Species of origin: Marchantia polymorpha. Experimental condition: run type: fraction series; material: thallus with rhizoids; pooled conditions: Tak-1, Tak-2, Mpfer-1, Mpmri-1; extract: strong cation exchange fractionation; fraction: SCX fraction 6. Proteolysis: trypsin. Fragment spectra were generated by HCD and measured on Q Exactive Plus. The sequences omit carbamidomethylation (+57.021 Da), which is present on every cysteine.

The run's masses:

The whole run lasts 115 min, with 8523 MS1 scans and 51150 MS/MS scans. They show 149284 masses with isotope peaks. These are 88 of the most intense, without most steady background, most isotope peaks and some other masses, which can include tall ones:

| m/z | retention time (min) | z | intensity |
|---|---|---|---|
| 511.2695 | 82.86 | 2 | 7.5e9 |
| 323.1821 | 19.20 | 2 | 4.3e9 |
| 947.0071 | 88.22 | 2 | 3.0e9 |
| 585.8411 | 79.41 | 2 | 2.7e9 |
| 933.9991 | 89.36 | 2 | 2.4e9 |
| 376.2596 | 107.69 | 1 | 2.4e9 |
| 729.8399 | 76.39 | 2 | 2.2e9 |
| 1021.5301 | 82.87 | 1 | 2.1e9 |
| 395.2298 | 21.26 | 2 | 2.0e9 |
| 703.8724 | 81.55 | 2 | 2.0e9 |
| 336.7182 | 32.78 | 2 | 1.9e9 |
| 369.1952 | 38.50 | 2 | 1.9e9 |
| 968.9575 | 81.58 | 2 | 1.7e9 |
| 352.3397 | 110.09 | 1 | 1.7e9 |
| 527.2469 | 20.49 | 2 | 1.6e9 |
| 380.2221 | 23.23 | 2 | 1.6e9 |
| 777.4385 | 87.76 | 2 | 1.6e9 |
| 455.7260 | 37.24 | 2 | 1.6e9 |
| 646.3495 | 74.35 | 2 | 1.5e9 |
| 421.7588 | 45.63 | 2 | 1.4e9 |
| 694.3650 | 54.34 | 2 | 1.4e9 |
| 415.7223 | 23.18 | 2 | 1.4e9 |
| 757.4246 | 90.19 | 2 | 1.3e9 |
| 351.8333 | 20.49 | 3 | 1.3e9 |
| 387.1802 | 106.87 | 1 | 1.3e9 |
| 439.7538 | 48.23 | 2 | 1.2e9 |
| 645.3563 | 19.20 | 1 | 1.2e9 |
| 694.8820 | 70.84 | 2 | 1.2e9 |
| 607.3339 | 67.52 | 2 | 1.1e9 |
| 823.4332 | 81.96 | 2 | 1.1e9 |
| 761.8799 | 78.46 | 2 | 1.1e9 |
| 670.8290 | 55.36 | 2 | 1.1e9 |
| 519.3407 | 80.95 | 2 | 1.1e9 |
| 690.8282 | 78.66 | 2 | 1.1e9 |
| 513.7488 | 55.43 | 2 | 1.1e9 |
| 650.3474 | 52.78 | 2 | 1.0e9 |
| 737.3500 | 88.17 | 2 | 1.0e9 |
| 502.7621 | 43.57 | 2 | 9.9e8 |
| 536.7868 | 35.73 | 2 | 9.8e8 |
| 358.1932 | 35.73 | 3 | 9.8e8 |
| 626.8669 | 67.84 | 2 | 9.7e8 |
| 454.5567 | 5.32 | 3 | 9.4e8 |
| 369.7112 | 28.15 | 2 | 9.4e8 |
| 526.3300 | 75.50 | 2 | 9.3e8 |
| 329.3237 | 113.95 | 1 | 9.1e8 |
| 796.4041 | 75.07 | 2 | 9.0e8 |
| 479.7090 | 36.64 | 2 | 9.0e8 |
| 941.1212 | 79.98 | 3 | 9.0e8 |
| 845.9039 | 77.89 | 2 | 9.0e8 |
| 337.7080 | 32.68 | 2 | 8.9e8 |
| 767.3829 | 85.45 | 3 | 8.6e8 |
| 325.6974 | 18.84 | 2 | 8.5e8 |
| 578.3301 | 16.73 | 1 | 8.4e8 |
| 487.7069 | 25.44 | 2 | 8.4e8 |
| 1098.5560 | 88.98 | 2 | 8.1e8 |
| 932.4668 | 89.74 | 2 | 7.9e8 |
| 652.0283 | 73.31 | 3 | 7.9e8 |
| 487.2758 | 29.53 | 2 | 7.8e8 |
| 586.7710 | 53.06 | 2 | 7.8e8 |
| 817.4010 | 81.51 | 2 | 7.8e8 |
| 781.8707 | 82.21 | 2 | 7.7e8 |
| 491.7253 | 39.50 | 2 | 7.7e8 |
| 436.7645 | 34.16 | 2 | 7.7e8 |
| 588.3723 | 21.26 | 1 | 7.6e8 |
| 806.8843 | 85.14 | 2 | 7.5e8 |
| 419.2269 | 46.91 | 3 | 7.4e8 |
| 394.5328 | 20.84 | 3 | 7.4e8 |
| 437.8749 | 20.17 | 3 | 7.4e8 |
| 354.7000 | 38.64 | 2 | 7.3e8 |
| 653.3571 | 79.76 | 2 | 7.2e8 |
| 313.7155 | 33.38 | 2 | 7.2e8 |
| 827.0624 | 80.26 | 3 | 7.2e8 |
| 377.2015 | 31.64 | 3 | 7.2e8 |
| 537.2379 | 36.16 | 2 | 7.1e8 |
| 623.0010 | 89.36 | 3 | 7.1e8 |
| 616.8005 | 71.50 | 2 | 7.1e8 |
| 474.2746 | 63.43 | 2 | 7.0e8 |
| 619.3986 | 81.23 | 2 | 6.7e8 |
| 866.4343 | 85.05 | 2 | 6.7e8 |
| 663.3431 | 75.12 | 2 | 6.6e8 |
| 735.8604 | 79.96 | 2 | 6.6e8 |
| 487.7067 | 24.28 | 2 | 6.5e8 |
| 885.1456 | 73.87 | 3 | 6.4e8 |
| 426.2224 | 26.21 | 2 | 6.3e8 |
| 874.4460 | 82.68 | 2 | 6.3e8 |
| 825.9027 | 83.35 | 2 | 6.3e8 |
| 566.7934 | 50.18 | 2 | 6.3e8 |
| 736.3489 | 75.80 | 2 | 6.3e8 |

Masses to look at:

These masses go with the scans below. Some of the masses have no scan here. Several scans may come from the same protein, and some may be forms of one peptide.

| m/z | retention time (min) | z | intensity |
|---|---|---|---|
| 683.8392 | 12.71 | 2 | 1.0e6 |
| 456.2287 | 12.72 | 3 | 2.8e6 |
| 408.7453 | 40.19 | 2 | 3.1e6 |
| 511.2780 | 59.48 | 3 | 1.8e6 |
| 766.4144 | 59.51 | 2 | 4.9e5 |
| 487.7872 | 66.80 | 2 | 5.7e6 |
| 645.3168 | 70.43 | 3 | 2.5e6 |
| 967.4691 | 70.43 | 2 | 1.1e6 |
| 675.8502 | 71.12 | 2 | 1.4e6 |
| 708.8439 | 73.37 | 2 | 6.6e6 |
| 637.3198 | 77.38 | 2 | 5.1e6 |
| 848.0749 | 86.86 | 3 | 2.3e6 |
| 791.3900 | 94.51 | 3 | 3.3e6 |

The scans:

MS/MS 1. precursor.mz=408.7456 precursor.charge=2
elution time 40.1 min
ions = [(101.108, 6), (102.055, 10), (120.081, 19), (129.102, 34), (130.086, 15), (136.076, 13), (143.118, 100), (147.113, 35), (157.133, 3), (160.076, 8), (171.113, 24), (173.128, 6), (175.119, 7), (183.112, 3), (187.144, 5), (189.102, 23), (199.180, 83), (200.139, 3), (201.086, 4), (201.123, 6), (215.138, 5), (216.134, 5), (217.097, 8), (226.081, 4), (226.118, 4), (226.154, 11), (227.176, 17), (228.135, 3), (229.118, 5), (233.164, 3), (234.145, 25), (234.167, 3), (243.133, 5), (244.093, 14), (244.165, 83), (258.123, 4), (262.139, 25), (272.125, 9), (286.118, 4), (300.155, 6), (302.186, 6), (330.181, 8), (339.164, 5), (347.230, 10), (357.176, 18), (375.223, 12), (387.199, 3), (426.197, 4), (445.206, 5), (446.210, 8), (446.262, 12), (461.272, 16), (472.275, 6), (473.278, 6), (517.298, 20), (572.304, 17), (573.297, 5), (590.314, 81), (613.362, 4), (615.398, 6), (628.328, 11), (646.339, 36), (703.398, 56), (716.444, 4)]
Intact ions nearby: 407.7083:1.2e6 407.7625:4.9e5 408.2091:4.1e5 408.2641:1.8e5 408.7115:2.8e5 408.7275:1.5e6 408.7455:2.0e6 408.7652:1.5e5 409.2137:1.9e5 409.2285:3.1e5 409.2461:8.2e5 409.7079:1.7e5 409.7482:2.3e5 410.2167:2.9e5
Fragment matches: 147.113 [y1 +K]; 234.145 [y2 +S]; 347.230 [y3 +L]; 461.272 [y4 +N]; 590.314 [y5 +E]; 703.398 [y6 +L]; 227.176 [b2 +LL]; 129.102 [y1-18]; 130.086 [y1-17]; 216.134 [y2-18]; 572.304 [y5-18]; 199.180 [a2]; 339.164 [int(LEN-18)]; 357.176 [int(LEN)]; 101.108 [imm K]; 102.055 [imm E]
Hits:
1. LLENLSK	99%
Protein: histone deacetylase (AXG93_4019s1130, A0A176WL65)
Probable co-eluting peptide: GLEAALDK, charge 2, m/z 408.73; its peaks: 171.113 [b2]; 262.139 [y2]; 300.155 [b3]; 375.223 [y3]; 446.262 [y4]; 517.298 [y5]; 646.339 [y6]

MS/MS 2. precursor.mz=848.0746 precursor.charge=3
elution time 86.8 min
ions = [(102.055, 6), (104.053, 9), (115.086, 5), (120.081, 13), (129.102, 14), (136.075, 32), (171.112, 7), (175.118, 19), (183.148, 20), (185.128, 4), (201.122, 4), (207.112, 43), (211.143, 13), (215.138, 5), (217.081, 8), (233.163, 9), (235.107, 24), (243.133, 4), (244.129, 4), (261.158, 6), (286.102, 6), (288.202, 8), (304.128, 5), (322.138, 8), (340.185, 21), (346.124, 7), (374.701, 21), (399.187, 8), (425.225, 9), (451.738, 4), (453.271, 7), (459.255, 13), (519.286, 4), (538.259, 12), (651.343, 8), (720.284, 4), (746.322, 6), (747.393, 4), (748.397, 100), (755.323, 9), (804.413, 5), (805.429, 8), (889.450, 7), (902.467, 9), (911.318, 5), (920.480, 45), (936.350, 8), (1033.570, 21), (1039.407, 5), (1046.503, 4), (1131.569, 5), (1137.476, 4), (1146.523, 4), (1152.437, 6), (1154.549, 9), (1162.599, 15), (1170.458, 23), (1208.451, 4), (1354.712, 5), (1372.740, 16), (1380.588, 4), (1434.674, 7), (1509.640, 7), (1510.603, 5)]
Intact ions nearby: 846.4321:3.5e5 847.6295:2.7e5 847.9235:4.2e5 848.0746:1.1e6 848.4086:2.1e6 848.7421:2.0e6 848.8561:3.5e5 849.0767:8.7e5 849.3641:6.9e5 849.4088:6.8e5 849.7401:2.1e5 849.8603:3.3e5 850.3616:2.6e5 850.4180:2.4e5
Fragment matches: 175.118 [y1 +R]; 538.259 [y4 +SFE]; 651.343 [y5 +L]; 748.397 [y6 +P]; 374.701 [y6^2]; 425.225 [y7^2 +T]; 920.480 [y8 +A]; 1033.570 [y9 +L]; 1162.599 [y10 +E]; 1372.740 [y12 +PL]; 1154.549 [y20^2]; 235.107 [b2 +AY]; 322.138 [b3 +S]; 911.318 [b8]; 1039.407 [b9 +K]; 1170.458 [b10 +M]; 1380.588 [b12 +PL]; 1509.640 [b13 +E]; 755.323 [b13^2]; 902.467 [y8-18]; 451.738 [y8-18^2]; 304.128 [b3-18]; 1152.437 [b10-18]; 746.322 [b13-18^2]; 207.112 [a2]; 183.148 [int(PL-28)]; 185.128 [int(LA)]; 201.122 [int(LS)]; 211.143 [int(PL)]; 215.138 [int(LE-28)]; 217.081 [int(SE)]; 243.133 [int(LE)]; 244.129 [int(DK)]; 340.185 [int(PLE)]; 346.124 [int(SEE)]; 453.271 [int(PLEL)]; 102.055 [imm E]; 104.053 [imm M]; 120.081 [imm F]; 136.075 [imm Y]
Hits:
1. AYSEEDTDKMPLELATPLSFER	99%
Protein: Protein HGH1 homolog (AXG93_421s1130, A0A176VKY6)

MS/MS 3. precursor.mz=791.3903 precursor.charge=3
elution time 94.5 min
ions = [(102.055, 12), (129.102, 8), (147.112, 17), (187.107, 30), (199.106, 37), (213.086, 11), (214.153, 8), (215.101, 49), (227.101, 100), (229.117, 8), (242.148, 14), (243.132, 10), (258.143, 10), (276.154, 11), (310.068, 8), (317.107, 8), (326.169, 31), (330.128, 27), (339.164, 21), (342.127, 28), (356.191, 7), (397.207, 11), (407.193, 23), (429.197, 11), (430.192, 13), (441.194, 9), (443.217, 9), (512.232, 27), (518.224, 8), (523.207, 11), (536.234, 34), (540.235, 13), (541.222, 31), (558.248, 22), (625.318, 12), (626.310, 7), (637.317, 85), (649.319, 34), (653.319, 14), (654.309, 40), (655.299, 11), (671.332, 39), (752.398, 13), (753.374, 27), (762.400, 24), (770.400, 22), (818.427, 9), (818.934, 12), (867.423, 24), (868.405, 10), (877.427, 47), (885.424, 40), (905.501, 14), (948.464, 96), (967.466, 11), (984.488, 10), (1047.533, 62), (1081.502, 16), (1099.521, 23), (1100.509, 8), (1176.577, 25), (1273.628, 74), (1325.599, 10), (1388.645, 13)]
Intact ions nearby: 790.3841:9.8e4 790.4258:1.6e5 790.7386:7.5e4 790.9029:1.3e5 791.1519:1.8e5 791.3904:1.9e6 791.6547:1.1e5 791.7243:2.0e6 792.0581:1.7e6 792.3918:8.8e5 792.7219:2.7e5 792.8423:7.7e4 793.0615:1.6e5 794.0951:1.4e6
Fragment matches: 147.112 [y1 +K]; 276.154 [y2 +E]; 407.193 [y3 +M]; 536.234 [y4 +E]; 649.319 [y5 +I]; 762.400 [y6 +I]; 877.427 [y7 +D]; 948.464 [y8 +A]; 1047.533 [y9 +V]; 1176.577 [y10 +E]; 1273.628 [y11 +P]; 637.317 [y11^2]; 1388.645 [y12 +D]; 242.148 [b2 +QL]; 356.191 [b3 +N]; 443.217 [b4 +S]; 558.248 [b5 +D]; 671.332 [b6 +L]; 770.400 [b7 +V]; 885.424 [b8 +D]; 984.488 [b9 +V]; 1099.521 [b10 +D]; 129.102 [y1-18]; 258.143 [y2-18]; 518.224 [y4-18]; 339.164 [b3-17]; 540.235 [b5-18]; 541.222 [b5-17]; 653.319 [b6-18]; 654.309 [b6-17]; 753.374 [b7-17]; 867.423 [b8-18]; 868.405 [b8-17]; 967.466 [b9-17]; 1081.502 [b10-18]; 214.153 [a2]; 187.107 [int(VD-28)]; 199.106 [int(PE-28)]; 213.086 [int(DP)]; 215.101 [int(VD)]; 227.101 [int(PE)]; 229.117 [int(DL)]; 243.132 [int(IE)]; 317.107 [int(NSD)]; 326.169 [int(PEV)]; 330.128 [int(DVD)]; 342.127 [int(DPE)]; 397.207 [int(PEVA)]; 429.197 [int(VDVD)]; 430.192 [int(LNSD)]; 441.194 [int(VDPE)]; 512.232 [int(PEVAD)]; 625.318 [int(PEVADI)]; 102.055 [imm E]
Hits:
1. QLNSDLVDVDPEVADIIEMEK	99%
Protein: Serine hydroxymethyltransferase (AXG93_3384s1220, A0A176WEH5)

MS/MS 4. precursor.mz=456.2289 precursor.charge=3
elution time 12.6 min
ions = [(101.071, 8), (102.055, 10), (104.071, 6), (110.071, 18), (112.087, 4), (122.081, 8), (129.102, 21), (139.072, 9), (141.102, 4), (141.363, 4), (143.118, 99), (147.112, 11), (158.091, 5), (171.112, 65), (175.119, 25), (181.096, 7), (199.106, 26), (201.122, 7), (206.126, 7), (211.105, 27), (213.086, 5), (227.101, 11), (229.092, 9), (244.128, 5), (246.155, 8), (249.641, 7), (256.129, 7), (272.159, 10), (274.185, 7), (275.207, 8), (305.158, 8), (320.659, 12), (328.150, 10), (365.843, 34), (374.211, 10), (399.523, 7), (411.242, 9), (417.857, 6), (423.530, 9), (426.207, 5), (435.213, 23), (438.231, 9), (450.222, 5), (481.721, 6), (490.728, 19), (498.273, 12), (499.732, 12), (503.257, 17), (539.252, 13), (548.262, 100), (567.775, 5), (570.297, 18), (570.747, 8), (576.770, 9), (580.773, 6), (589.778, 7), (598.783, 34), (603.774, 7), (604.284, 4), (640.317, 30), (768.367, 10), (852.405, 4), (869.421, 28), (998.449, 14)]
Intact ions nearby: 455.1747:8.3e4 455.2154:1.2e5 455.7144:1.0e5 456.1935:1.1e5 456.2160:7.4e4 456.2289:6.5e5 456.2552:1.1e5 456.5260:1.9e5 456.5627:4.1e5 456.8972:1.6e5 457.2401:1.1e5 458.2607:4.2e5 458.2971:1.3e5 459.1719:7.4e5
Fragment matches: 175.119 [y1 +R]; 246.155 [y2 +A]; 374.211 [y3 +Q]; 503.257 [y4 +E]; 640.317 [y5 +H]; 320.659 [y5^2]; 768.367 [y6 +Q]; 869.421 [y7 +T]; 435.213 [y7^2]; 998.449 [y8 +E]; 499.732 [y8^2]; 548.262 [y9^2 +P]; 365.843 [y9^3]; 598.783 [y10^2 +T]; 399.523 [y10^3]; 171.112 [b2 +AV]; 272.159 [b3 +T]; 158.091 [y1-17]; 852.405 [y7-17]; 426.207 [y7-18^2]; 490.728 [y8-18^2]; 539.252 [y9-18^2]; 589.778 [y10-18^2]; 143.118 [a2]; 450.222 [parent-18^3]; 181.096 [int(TP-18)]; 199.106 [int(TP)]; 201.122 [int(VT)]; 227.101 [int(PE)]; 328.150 [int(TPE)]; 101.071 [imm Q]; 102.055 [imm E]; 110.071 [imm H]; 112.087 [imm R-17]
Hits:
1. AVTPETQHEQAR	99%
Protein: histone deacetylase (AXG93_4019s1130, A0A176WL65)

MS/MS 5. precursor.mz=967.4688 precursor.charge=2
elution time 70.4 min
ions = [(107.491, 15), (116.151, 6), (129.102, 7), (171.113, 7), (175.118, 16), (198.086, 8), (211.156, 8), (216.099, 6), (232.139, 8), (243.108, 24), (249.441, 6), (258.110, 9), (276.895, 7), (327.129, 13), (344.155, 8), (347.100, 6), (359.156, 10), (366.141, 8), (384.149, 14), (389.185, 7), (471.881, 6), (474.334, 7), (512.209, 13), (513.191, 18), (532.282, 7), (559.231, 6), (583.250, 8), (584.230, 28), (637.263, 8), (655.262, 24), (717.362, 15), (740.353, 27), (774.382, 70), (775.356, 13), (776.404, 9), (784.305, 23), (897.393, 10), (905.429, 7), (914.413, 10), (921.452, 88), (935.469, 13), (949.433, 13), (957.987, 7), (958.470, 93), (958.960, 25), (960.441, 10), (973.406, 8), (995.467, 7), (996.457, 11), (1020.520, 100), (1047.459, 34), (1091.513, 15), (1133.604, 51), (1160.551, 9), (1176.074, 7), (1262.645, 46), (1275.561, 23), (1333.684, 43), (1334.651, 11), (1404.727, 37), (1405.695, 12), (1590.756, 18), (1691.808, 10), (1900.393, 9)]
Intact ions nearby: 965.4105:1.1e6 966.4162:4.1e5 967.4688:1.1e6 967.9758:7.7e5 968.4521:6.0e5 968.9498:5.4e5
Fragment matches: 175.118 [y1 +R]; 232.139 [y2 +G]; 532.282 [y5 +TQA]; 717.362 [y7 +GQ]; 774.382 [y8 +G]; 921.452 [y9 +F]; 1020.520 [y10 +V]; 1133.604 [y11 +I]; 1262.645 [y12 +E]; 1333.684 [y13 +A]; 1404.727 [y14 +A]; 243.108 [b2 +QN]; 344.155 [b3 +T]; 914.413 [b9]; 1160.551 [b11 +VF]; 327.129 [b3-17]; 384.149 [b4-17]; 512.209 [b5-18]; 513.191 [b5-17]; 583.250 [b6-18]; 584.230 [b6-17]; 655.262 [b7-17]; 784.305 [b8-17]; 897.393 [b9-17]; 995.467 [b10-18]; 996.457 [b10-17]; 958.470 [parent-18^2]; 958.960 [parent-17^2]; 198.086 [int(NT-18)]; 216.099 [int(NT)]; 258.110 [int(GEA)]; 359.156 [int(TGEA)]
Hits:
1. QNTGEAAEIVFGGQTQAGR	99%
Protein: Rieske domain-containing protein (AXG93_285s1100, A0A176VST2)

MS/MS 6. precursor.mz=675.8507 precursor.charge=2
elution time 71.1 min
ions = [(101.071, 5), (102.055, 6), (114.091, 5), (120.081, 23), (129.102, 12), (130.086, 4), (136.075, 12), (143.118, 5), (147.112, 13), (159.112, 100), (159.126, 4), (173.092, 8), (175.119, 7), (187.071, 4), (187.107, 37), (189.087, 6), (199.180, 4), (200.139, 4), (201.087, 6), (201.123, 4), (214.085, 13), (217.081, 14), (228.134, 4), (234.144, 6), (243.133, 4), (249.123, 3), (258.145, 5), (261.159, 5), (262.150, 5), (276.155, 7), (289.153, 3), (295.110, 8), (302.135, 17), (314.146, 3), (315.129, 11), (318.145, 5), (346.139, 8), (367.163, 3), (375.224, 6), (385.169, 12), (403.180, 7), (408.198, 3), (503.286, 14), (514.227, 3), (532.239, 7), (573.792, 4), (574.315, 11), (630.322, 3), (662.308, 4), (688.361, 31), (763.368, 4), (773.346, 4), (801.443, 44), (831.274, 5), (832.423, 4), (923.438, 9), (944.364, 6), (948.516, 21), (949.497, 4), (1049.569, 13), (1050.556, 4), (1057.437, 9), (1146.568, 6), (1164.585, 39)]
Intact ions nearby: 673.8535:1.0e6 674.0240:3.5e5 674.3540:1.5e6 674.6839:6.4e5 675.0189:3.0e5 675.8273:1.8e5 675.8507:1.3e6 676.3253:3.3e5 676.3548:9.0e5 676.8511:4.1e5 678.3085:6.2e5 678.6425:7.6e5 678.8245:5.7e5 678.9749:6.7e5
Fragment matches: 147.112 [y1 +K]; 276.155 [y2 +E]; 375.224 [y3 +V]; 503.286 [y5 +GA]; 574.315 [y6 +A]; 688.361 [y7 +N]; 801.443 [y8 +L]; 948.516 [y9 +F]; 1049.569 [y10 +T]; 1164.585 [y11 +D]; 187.107 [b2 +SV]; 302.135 [b3 +D]; 403.180 [b4 +T]; 129.102 [y1-18]; 130.086 [y1-17]; 258.145 [y2-18]; 1146.568 [y11-18]; 573.792 [y11-18^2]; 385.169 [b4-18]; 532.239 [b5-18]; 159.112 [a2]; 189.087 [int(DT-28)]; 200.139 [int(LN-28)]; 217.081 [int(DT)]; 228.134 [int(LN)]; 249.123 [int(TF)]; 261.159 [int(FL)]; 314.146 [int(NAGA)]; 102.055 [imm E]; 120.081 [imm F]
Hits:
1. SVDTFLNAGAVEK	99%
Protein: Protein HGH1 homolog (AXG93_421s1130, A0A176VKY6)

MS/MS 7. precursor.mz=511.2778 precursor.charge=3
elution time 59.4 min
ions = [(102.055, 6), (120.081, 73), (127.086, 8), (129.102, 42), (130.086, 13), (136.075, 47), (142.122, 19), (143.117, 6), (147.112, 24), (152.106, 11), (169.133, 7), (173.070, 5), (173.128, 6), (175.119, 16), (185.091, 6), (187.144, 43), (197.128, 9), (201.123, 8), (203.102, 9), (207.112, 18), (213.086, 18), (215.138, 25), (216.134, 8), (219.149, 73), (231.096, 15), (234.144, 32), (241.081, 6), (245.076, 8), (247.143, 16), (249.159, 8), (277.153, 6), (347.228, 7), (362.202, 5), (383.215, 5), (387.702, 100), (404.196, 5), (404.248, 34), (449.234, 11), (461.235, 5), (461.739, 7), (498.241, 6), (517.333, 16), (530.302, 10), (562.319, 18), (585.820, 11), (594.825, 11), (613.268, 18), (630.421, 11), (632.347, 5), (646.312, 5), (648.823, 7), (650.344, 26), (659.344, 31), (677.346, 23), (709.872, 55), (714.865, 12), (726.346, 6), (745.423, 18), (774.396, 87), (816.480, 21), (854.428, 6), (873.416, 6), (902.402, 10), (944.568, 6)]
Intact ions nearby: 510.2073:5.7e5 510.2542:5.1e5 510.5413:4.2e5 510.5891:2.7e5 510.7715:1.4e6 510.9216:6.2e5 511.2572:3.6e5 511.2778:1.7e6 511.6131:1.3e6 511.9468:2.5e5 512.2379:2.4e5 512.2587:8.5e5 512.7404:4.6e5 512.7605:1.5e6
Fragment matches: 147.112 [y1 +K]; 234.144 [y2 +S]; 347.228 [y3 +L]; 404.248 [y4 +G]; 517.333 [y5 +I]; 630.421 [y6 +I]; 816.480 [y8 +AD]; 944.568 [y9 +K]; 530.302 [y10^2 +D]; 594.825 [y11^2 +E]; 659.344 [y12^2 +E]; 709.872 [y13^2 +T]; 215.138 [b2 +LT]; 902.402 [b8]; 129.102 [y1-18]; 130.086 [y1-17]; 216.134 [y2-18]; 585.820 [y11-18^2]; 650.344 [y12-18^2]; 197.128 [b2-18]; 187.144 [a2]; 102.055 [imm E]
Hits:
1. LTEEDKADIIGLSK	99%
Protein: DNA replication licensing factor MCM2 (AXG93_1467s1010, A0A176WKB4)

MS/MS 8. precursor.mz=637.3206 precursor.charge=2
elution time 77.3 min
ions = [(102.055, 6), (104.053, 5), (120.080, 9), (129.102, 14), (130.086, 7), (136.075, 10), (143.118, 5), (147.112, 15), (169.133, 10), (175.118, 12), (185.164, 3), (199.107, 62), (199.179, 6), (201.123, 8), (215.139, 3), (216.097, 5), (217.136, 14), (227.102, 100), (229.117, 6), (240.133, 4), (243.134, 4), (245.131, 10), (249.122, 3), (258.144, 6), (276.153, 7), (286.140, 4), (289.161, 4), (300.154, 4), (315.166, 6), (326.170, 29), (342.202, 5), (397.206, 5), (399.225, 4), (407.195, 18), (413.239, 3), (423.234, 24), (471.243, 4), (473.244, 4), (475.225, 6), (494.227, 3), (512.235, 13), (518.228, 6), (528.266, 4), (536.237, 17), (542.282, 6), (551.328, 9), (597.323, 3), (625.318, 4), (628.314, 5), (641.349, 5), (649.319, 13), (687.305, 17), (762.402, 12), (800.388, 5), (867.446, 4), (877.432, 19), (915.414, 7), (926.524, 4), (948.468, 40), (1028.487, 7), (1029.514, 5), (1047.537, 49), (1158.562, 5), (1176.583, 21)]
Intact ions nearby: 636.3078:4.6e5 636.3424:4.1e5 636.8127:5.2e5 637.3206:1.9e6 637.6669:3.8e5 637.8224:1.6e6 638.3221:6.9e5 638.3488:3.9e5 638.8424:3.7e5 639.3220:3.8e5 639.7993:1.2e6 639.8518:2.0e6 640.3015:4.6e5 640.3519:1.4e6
Against scan 3, the neutral mass is about 1098.52 Da lighter. Recurring here: that scan's y3, y4, y5, y6, y7, y8, y9 and y10.
Fragment matches: 147.112 [y1 +K]; 276.153 [y2 +E]; 407.195 [y3 +M]; 536.237 [y4 +E]; 649.319 [y5 +I]; 762.402 [y6 +I]; 877.432 [y7 +D]; 948.468 [y8 +A]; 1047.537 [y9 +V]; 1176.583 [y10 +E]; 227.102 [b2 +PE]; 326.170 [b3 +V]; 397.206 [b4 +A]; 512.235 [b5 +D]; 625.318 [b6 +I]; 867.446 [b8 +IE]; 129.102 [y1-18]; 130.086 [y1-17]; 258.144 [y2-18]; 518.228 [y4-18]; 1158.562 [y10-18]; 494.227 [b5-18]; 199.107 [a2]; 597.323 [a6]; 628.314 [parent-18^2]; 201.123 [int(EV-28)]; 215.139 [int(IE-28)]; 229.117 [int(EV)]; 243.134 [int(IE)]; 286.140 [int(VAD)]; 300.154 [int(EVA)]; 342.202 [int(DII)]; 399.225 [int(VADI)]; 413.239 [int(ADII)]; 471.243 [int(DIIE)]; 102.055 [imm E]; 104.053 [imm M]
Hits:
1. PEVADIIEMEK	99%
Protein: Serine hydroxymethyltransferase (AXG93_3384s1220, A0A176WEH5)

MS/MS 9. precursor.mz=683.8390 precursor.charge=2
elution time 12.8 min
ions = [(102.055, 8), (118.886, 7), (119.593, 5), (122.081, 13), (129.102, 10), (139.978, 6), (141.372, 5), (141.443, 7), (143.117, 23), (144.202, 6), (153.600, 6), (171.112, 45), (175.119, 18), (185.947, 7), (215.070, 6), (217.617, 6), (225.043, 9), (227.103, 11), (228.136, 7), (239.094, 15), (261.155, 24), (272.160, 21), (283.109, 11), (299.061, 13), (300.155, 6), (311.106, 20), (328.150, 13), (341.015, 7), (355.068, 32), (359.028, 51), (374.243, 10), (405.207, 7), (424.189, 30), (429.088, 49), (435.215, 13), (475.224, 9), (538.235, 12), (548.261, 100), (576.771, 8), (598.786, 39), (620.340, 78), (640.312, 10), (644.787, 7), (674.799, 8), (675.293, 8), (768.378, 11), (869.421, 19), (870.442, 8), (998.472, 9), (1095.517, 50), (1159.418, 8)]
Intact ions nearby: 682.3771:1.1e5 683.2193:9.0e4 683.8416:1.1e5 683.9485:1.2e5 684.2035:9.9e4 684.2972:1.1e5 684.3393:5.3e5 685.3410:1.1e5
The same neutral mass as scan 4, in a different charge state and at about the same time. Recurring here: that scan's b3, y1, y5, y6, y7, y7^2, y9^2 and y10^2.
Fragment matches: 175.119 [y1 +R]; 640.312 [y5]; 768.378 [y6 +Q]; 869.421 [y7 +T]; 435.215 [y7^2]; 998.472 [y8 +E]; 1095.517 [y9 +P]; 548.261 [y9^2]; 598.786 [y10^2 +T]; 171.112 [b2 +AV]; 272.160 [b3 +T]; 143.117 [a2]; 328.150 [int(TPE)]; 102.055 [imm E]
Hits:
1. AVTPETQHEQAR	99%
Protein: histone deacetylase (AXG93_4019s1130, A0A176WL65)

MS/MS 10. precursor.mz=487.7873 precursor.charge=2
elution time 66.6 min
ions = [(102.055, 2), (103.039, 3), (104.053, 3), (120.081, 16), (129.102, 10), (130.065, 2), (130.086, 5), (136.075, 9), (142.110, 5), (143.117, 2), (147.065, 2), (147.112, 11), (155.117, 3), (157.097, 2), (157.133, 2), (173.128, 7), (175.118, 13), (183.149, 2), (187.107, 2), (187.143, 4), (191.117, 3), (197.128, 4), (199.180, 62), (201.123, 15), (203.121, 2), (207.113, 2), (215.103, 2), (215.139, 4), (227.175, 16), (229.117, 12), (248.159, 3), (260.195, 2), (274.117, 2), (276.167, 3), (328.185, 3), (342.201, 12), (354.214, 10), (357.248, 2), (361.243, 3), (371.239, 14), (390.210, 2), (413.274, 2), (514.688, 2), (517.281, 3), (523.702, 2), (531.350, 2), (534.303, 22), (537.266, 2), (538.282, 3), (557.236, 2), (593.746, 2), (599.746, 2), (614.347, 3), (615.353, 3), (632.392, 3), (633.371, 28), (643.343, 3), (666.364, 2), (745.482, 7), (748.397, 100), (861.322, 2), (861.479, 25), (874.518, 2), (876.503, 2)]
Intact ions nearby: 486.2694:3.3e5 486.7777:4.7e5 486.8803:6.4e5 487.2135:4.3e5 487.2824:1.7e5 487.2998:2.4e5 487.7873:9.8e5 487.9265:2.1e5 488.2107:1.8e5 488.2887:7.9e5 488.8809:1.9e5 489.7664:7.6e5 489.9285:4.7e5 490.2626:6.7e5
Fragment matches: 175.118 [y1 +R]; 371.239 [y3 +PV]; 534.303 [y4 +Y]; 633.371 [y5 +V]; 748.397 [y6 +D]; 861.479 [y7 +L]; 227.175 [b2 +IL]; 342.201 [b3 +D]; 354.214 [y3-17]; 517.281 [y4-17]; 199.180 [a2]; 187.107 [int(DV-28)]; 197.128 [int(PV)]; 201.123 [int(LD-28)]; 215.103 [int(DV)]; 229.117 [int(LD)]; 328.185 [int(LDV)]; 136.075 [imm Y]
Hits:
1. ILDVYPVR	99%
Protein: Rieske domain-containing protein (AXG93_285s1100, A0A176VST2)

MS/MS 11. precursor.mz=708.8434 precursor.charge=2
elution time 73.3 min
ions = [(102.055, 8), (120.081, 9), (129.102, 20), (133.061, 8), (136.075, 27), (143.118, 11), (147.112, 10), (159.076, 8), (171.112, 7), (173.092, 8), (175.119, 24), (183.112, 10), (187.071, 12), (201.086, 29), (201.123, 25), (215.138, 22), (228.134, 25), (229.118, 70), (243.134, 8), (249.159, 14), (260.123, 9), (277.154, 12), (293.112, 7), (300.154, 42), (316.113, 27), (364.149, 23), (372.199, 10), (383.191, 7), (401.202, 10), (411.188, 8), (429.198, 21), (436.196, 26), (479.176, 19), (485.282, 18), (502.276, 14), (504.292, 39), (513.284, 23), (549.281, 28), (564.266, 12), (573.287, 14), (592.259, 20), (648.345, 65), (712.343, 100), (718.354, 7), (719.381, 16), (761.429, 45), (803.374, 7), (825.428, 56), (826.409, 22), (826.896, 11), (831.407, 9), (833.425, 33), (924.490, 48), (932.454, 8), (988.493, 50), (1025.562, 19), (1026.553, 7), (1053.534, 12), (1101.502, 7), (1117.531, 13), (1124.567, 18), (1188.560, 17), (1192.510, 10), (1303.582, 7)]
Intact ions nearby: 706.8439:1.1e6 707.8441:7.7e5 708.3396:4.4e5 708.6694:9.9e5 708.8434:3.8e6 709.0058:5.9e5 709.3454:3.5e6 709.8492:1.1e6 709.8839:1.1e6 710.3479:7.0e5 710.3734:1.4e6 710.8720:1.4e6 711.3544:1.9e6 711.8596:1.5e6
Fragment matches: 175.119 [y1 +R]; 436.196 [y3 +NM[+15.9949]]; 549.281 [y4 +I]; 712.343 [y5 +Y]; 825.428 [y6 +I]; 988.493 [y7 +Y]; 1117.531 [y8 +E]; 1188.560 [y9 +A]; 229.118 [b2 +LD]; 300.154 [b3 +A]; 429.198 [b4 +E]; 592.259 [b5 +Y]; 372.199 [y3-64]; 485.282 [y4-64]; 648.345 [y5-64]; 761.429 [y6-64]; 924.490 [y7-64]; 1053.534 [y8-64]; 1124.567 [y9-64]; 411.188 [b4-18]; 201.123 [a2]; 401.202 [a4]; 564.266 [a5]; 159.076 [int(DA-28)]; 173.092 [int(AE-28)]; 187.071 [int(DA)]; 201.086 [int(AE)]; 228.134 [int(IN)]; 249.159 [int(YI-28)]; 277.154 [int(YI)]; 293.112 [int(EY)]; 316.113 [int(DAE)]; 364.149 [int(AEY)]; 479.176 [int(DAEY)]; 102.055 [imm E]; 136.075 [imm Y]
Hits:
1. LDAEYIYINM[+15.9949]R	99%
Protein: Rieske domain-containing protein (AXG93_285s1100, A0A176VST2)

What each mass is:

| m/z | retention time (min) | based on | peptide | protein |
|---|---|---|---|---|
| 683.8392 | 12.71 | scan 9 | AVTPETQHEQAR | histone deacetylase (A0A176WL65) |
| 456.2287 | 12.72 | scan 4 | AVTPETQHEQAR | histone deacetylase (A0A176WL65) |
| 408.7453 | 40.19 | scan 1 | LLENLSK | histone deacetylase (A0A176WL65) |
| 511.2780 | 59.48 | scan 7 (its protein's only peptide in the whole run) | LTEEDKADIIGLSK | DNA replication licensing factor MCM2 (A0A176WKB4) (rests on one peptide) |
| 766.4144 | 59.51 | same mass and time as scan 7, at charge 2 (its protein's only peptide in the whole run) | LTEEDKADIIGLSK | DNA replication licensing factor MCM2 (A0A176WKB4) (rests on one peptide) |
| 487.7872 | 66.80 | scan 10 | ILDVYPVR | Rieske domain-containing protein (A0A176VST2) |
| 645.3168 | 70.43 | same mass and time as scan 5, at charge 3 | QNTGEAAEIVFGGQTQAGR | Rieske domain-containing protein (A0A176VST2) |
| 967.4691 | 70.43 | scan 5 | QNTGEAAEIVFGGQTQAGR | Rieske domain-containing protein (A0A176VST2) |
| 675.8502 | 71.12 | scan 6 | SVDTFLNAGAVEK | Protein HGH1 homolog (A0A176VKY6) |
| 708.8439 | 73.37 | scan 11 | LDAEYIYINM[+15.9949]R | Rieske domain-containing protein (A0A176VST2) |
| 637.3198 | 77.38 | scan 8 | PEVADIIEMEK | Serine hydroxymethyltransferase (A0A176WEH5) |
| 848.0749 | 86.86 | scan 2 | AYSEEDTDKMPLELATPLSFER | Protein HGH1 homolog (A0A176VKY6) |
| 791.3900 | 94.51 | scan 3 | QLNSDLVDVDPEVADIIEMEK | Serine hydroxymethyltransferase (A0A176WEH5) |

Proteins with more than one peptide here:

- Scans 1, 4 and 9: 2 peptides of histone deacetylase (AXG93_4019s1130, A0A176WL65). These scans cover residues 86-97 and 401-407 of its 761 residues.
- Scans 2 and 6: 2 peptides of Protein HGH1 homolog (AXG93_421s1130, A0A176VKY6). These scans cover residues 78-90 and 240-261 of its 339 residues.
- Scans 3 and 8: 2 peptides of Serine hydroxymethyltransferase (AXG93_3384s1220, A0A176WEH5). These scans cover residues 57-77 of its 524 residues.
- Scans 5, 10 and 11: 3 peptides of Rieske domain-containing protein (AXG93_285s1100, A0A176VST2). These scans cover residues 191-209 and 211-229 of its 413 residues.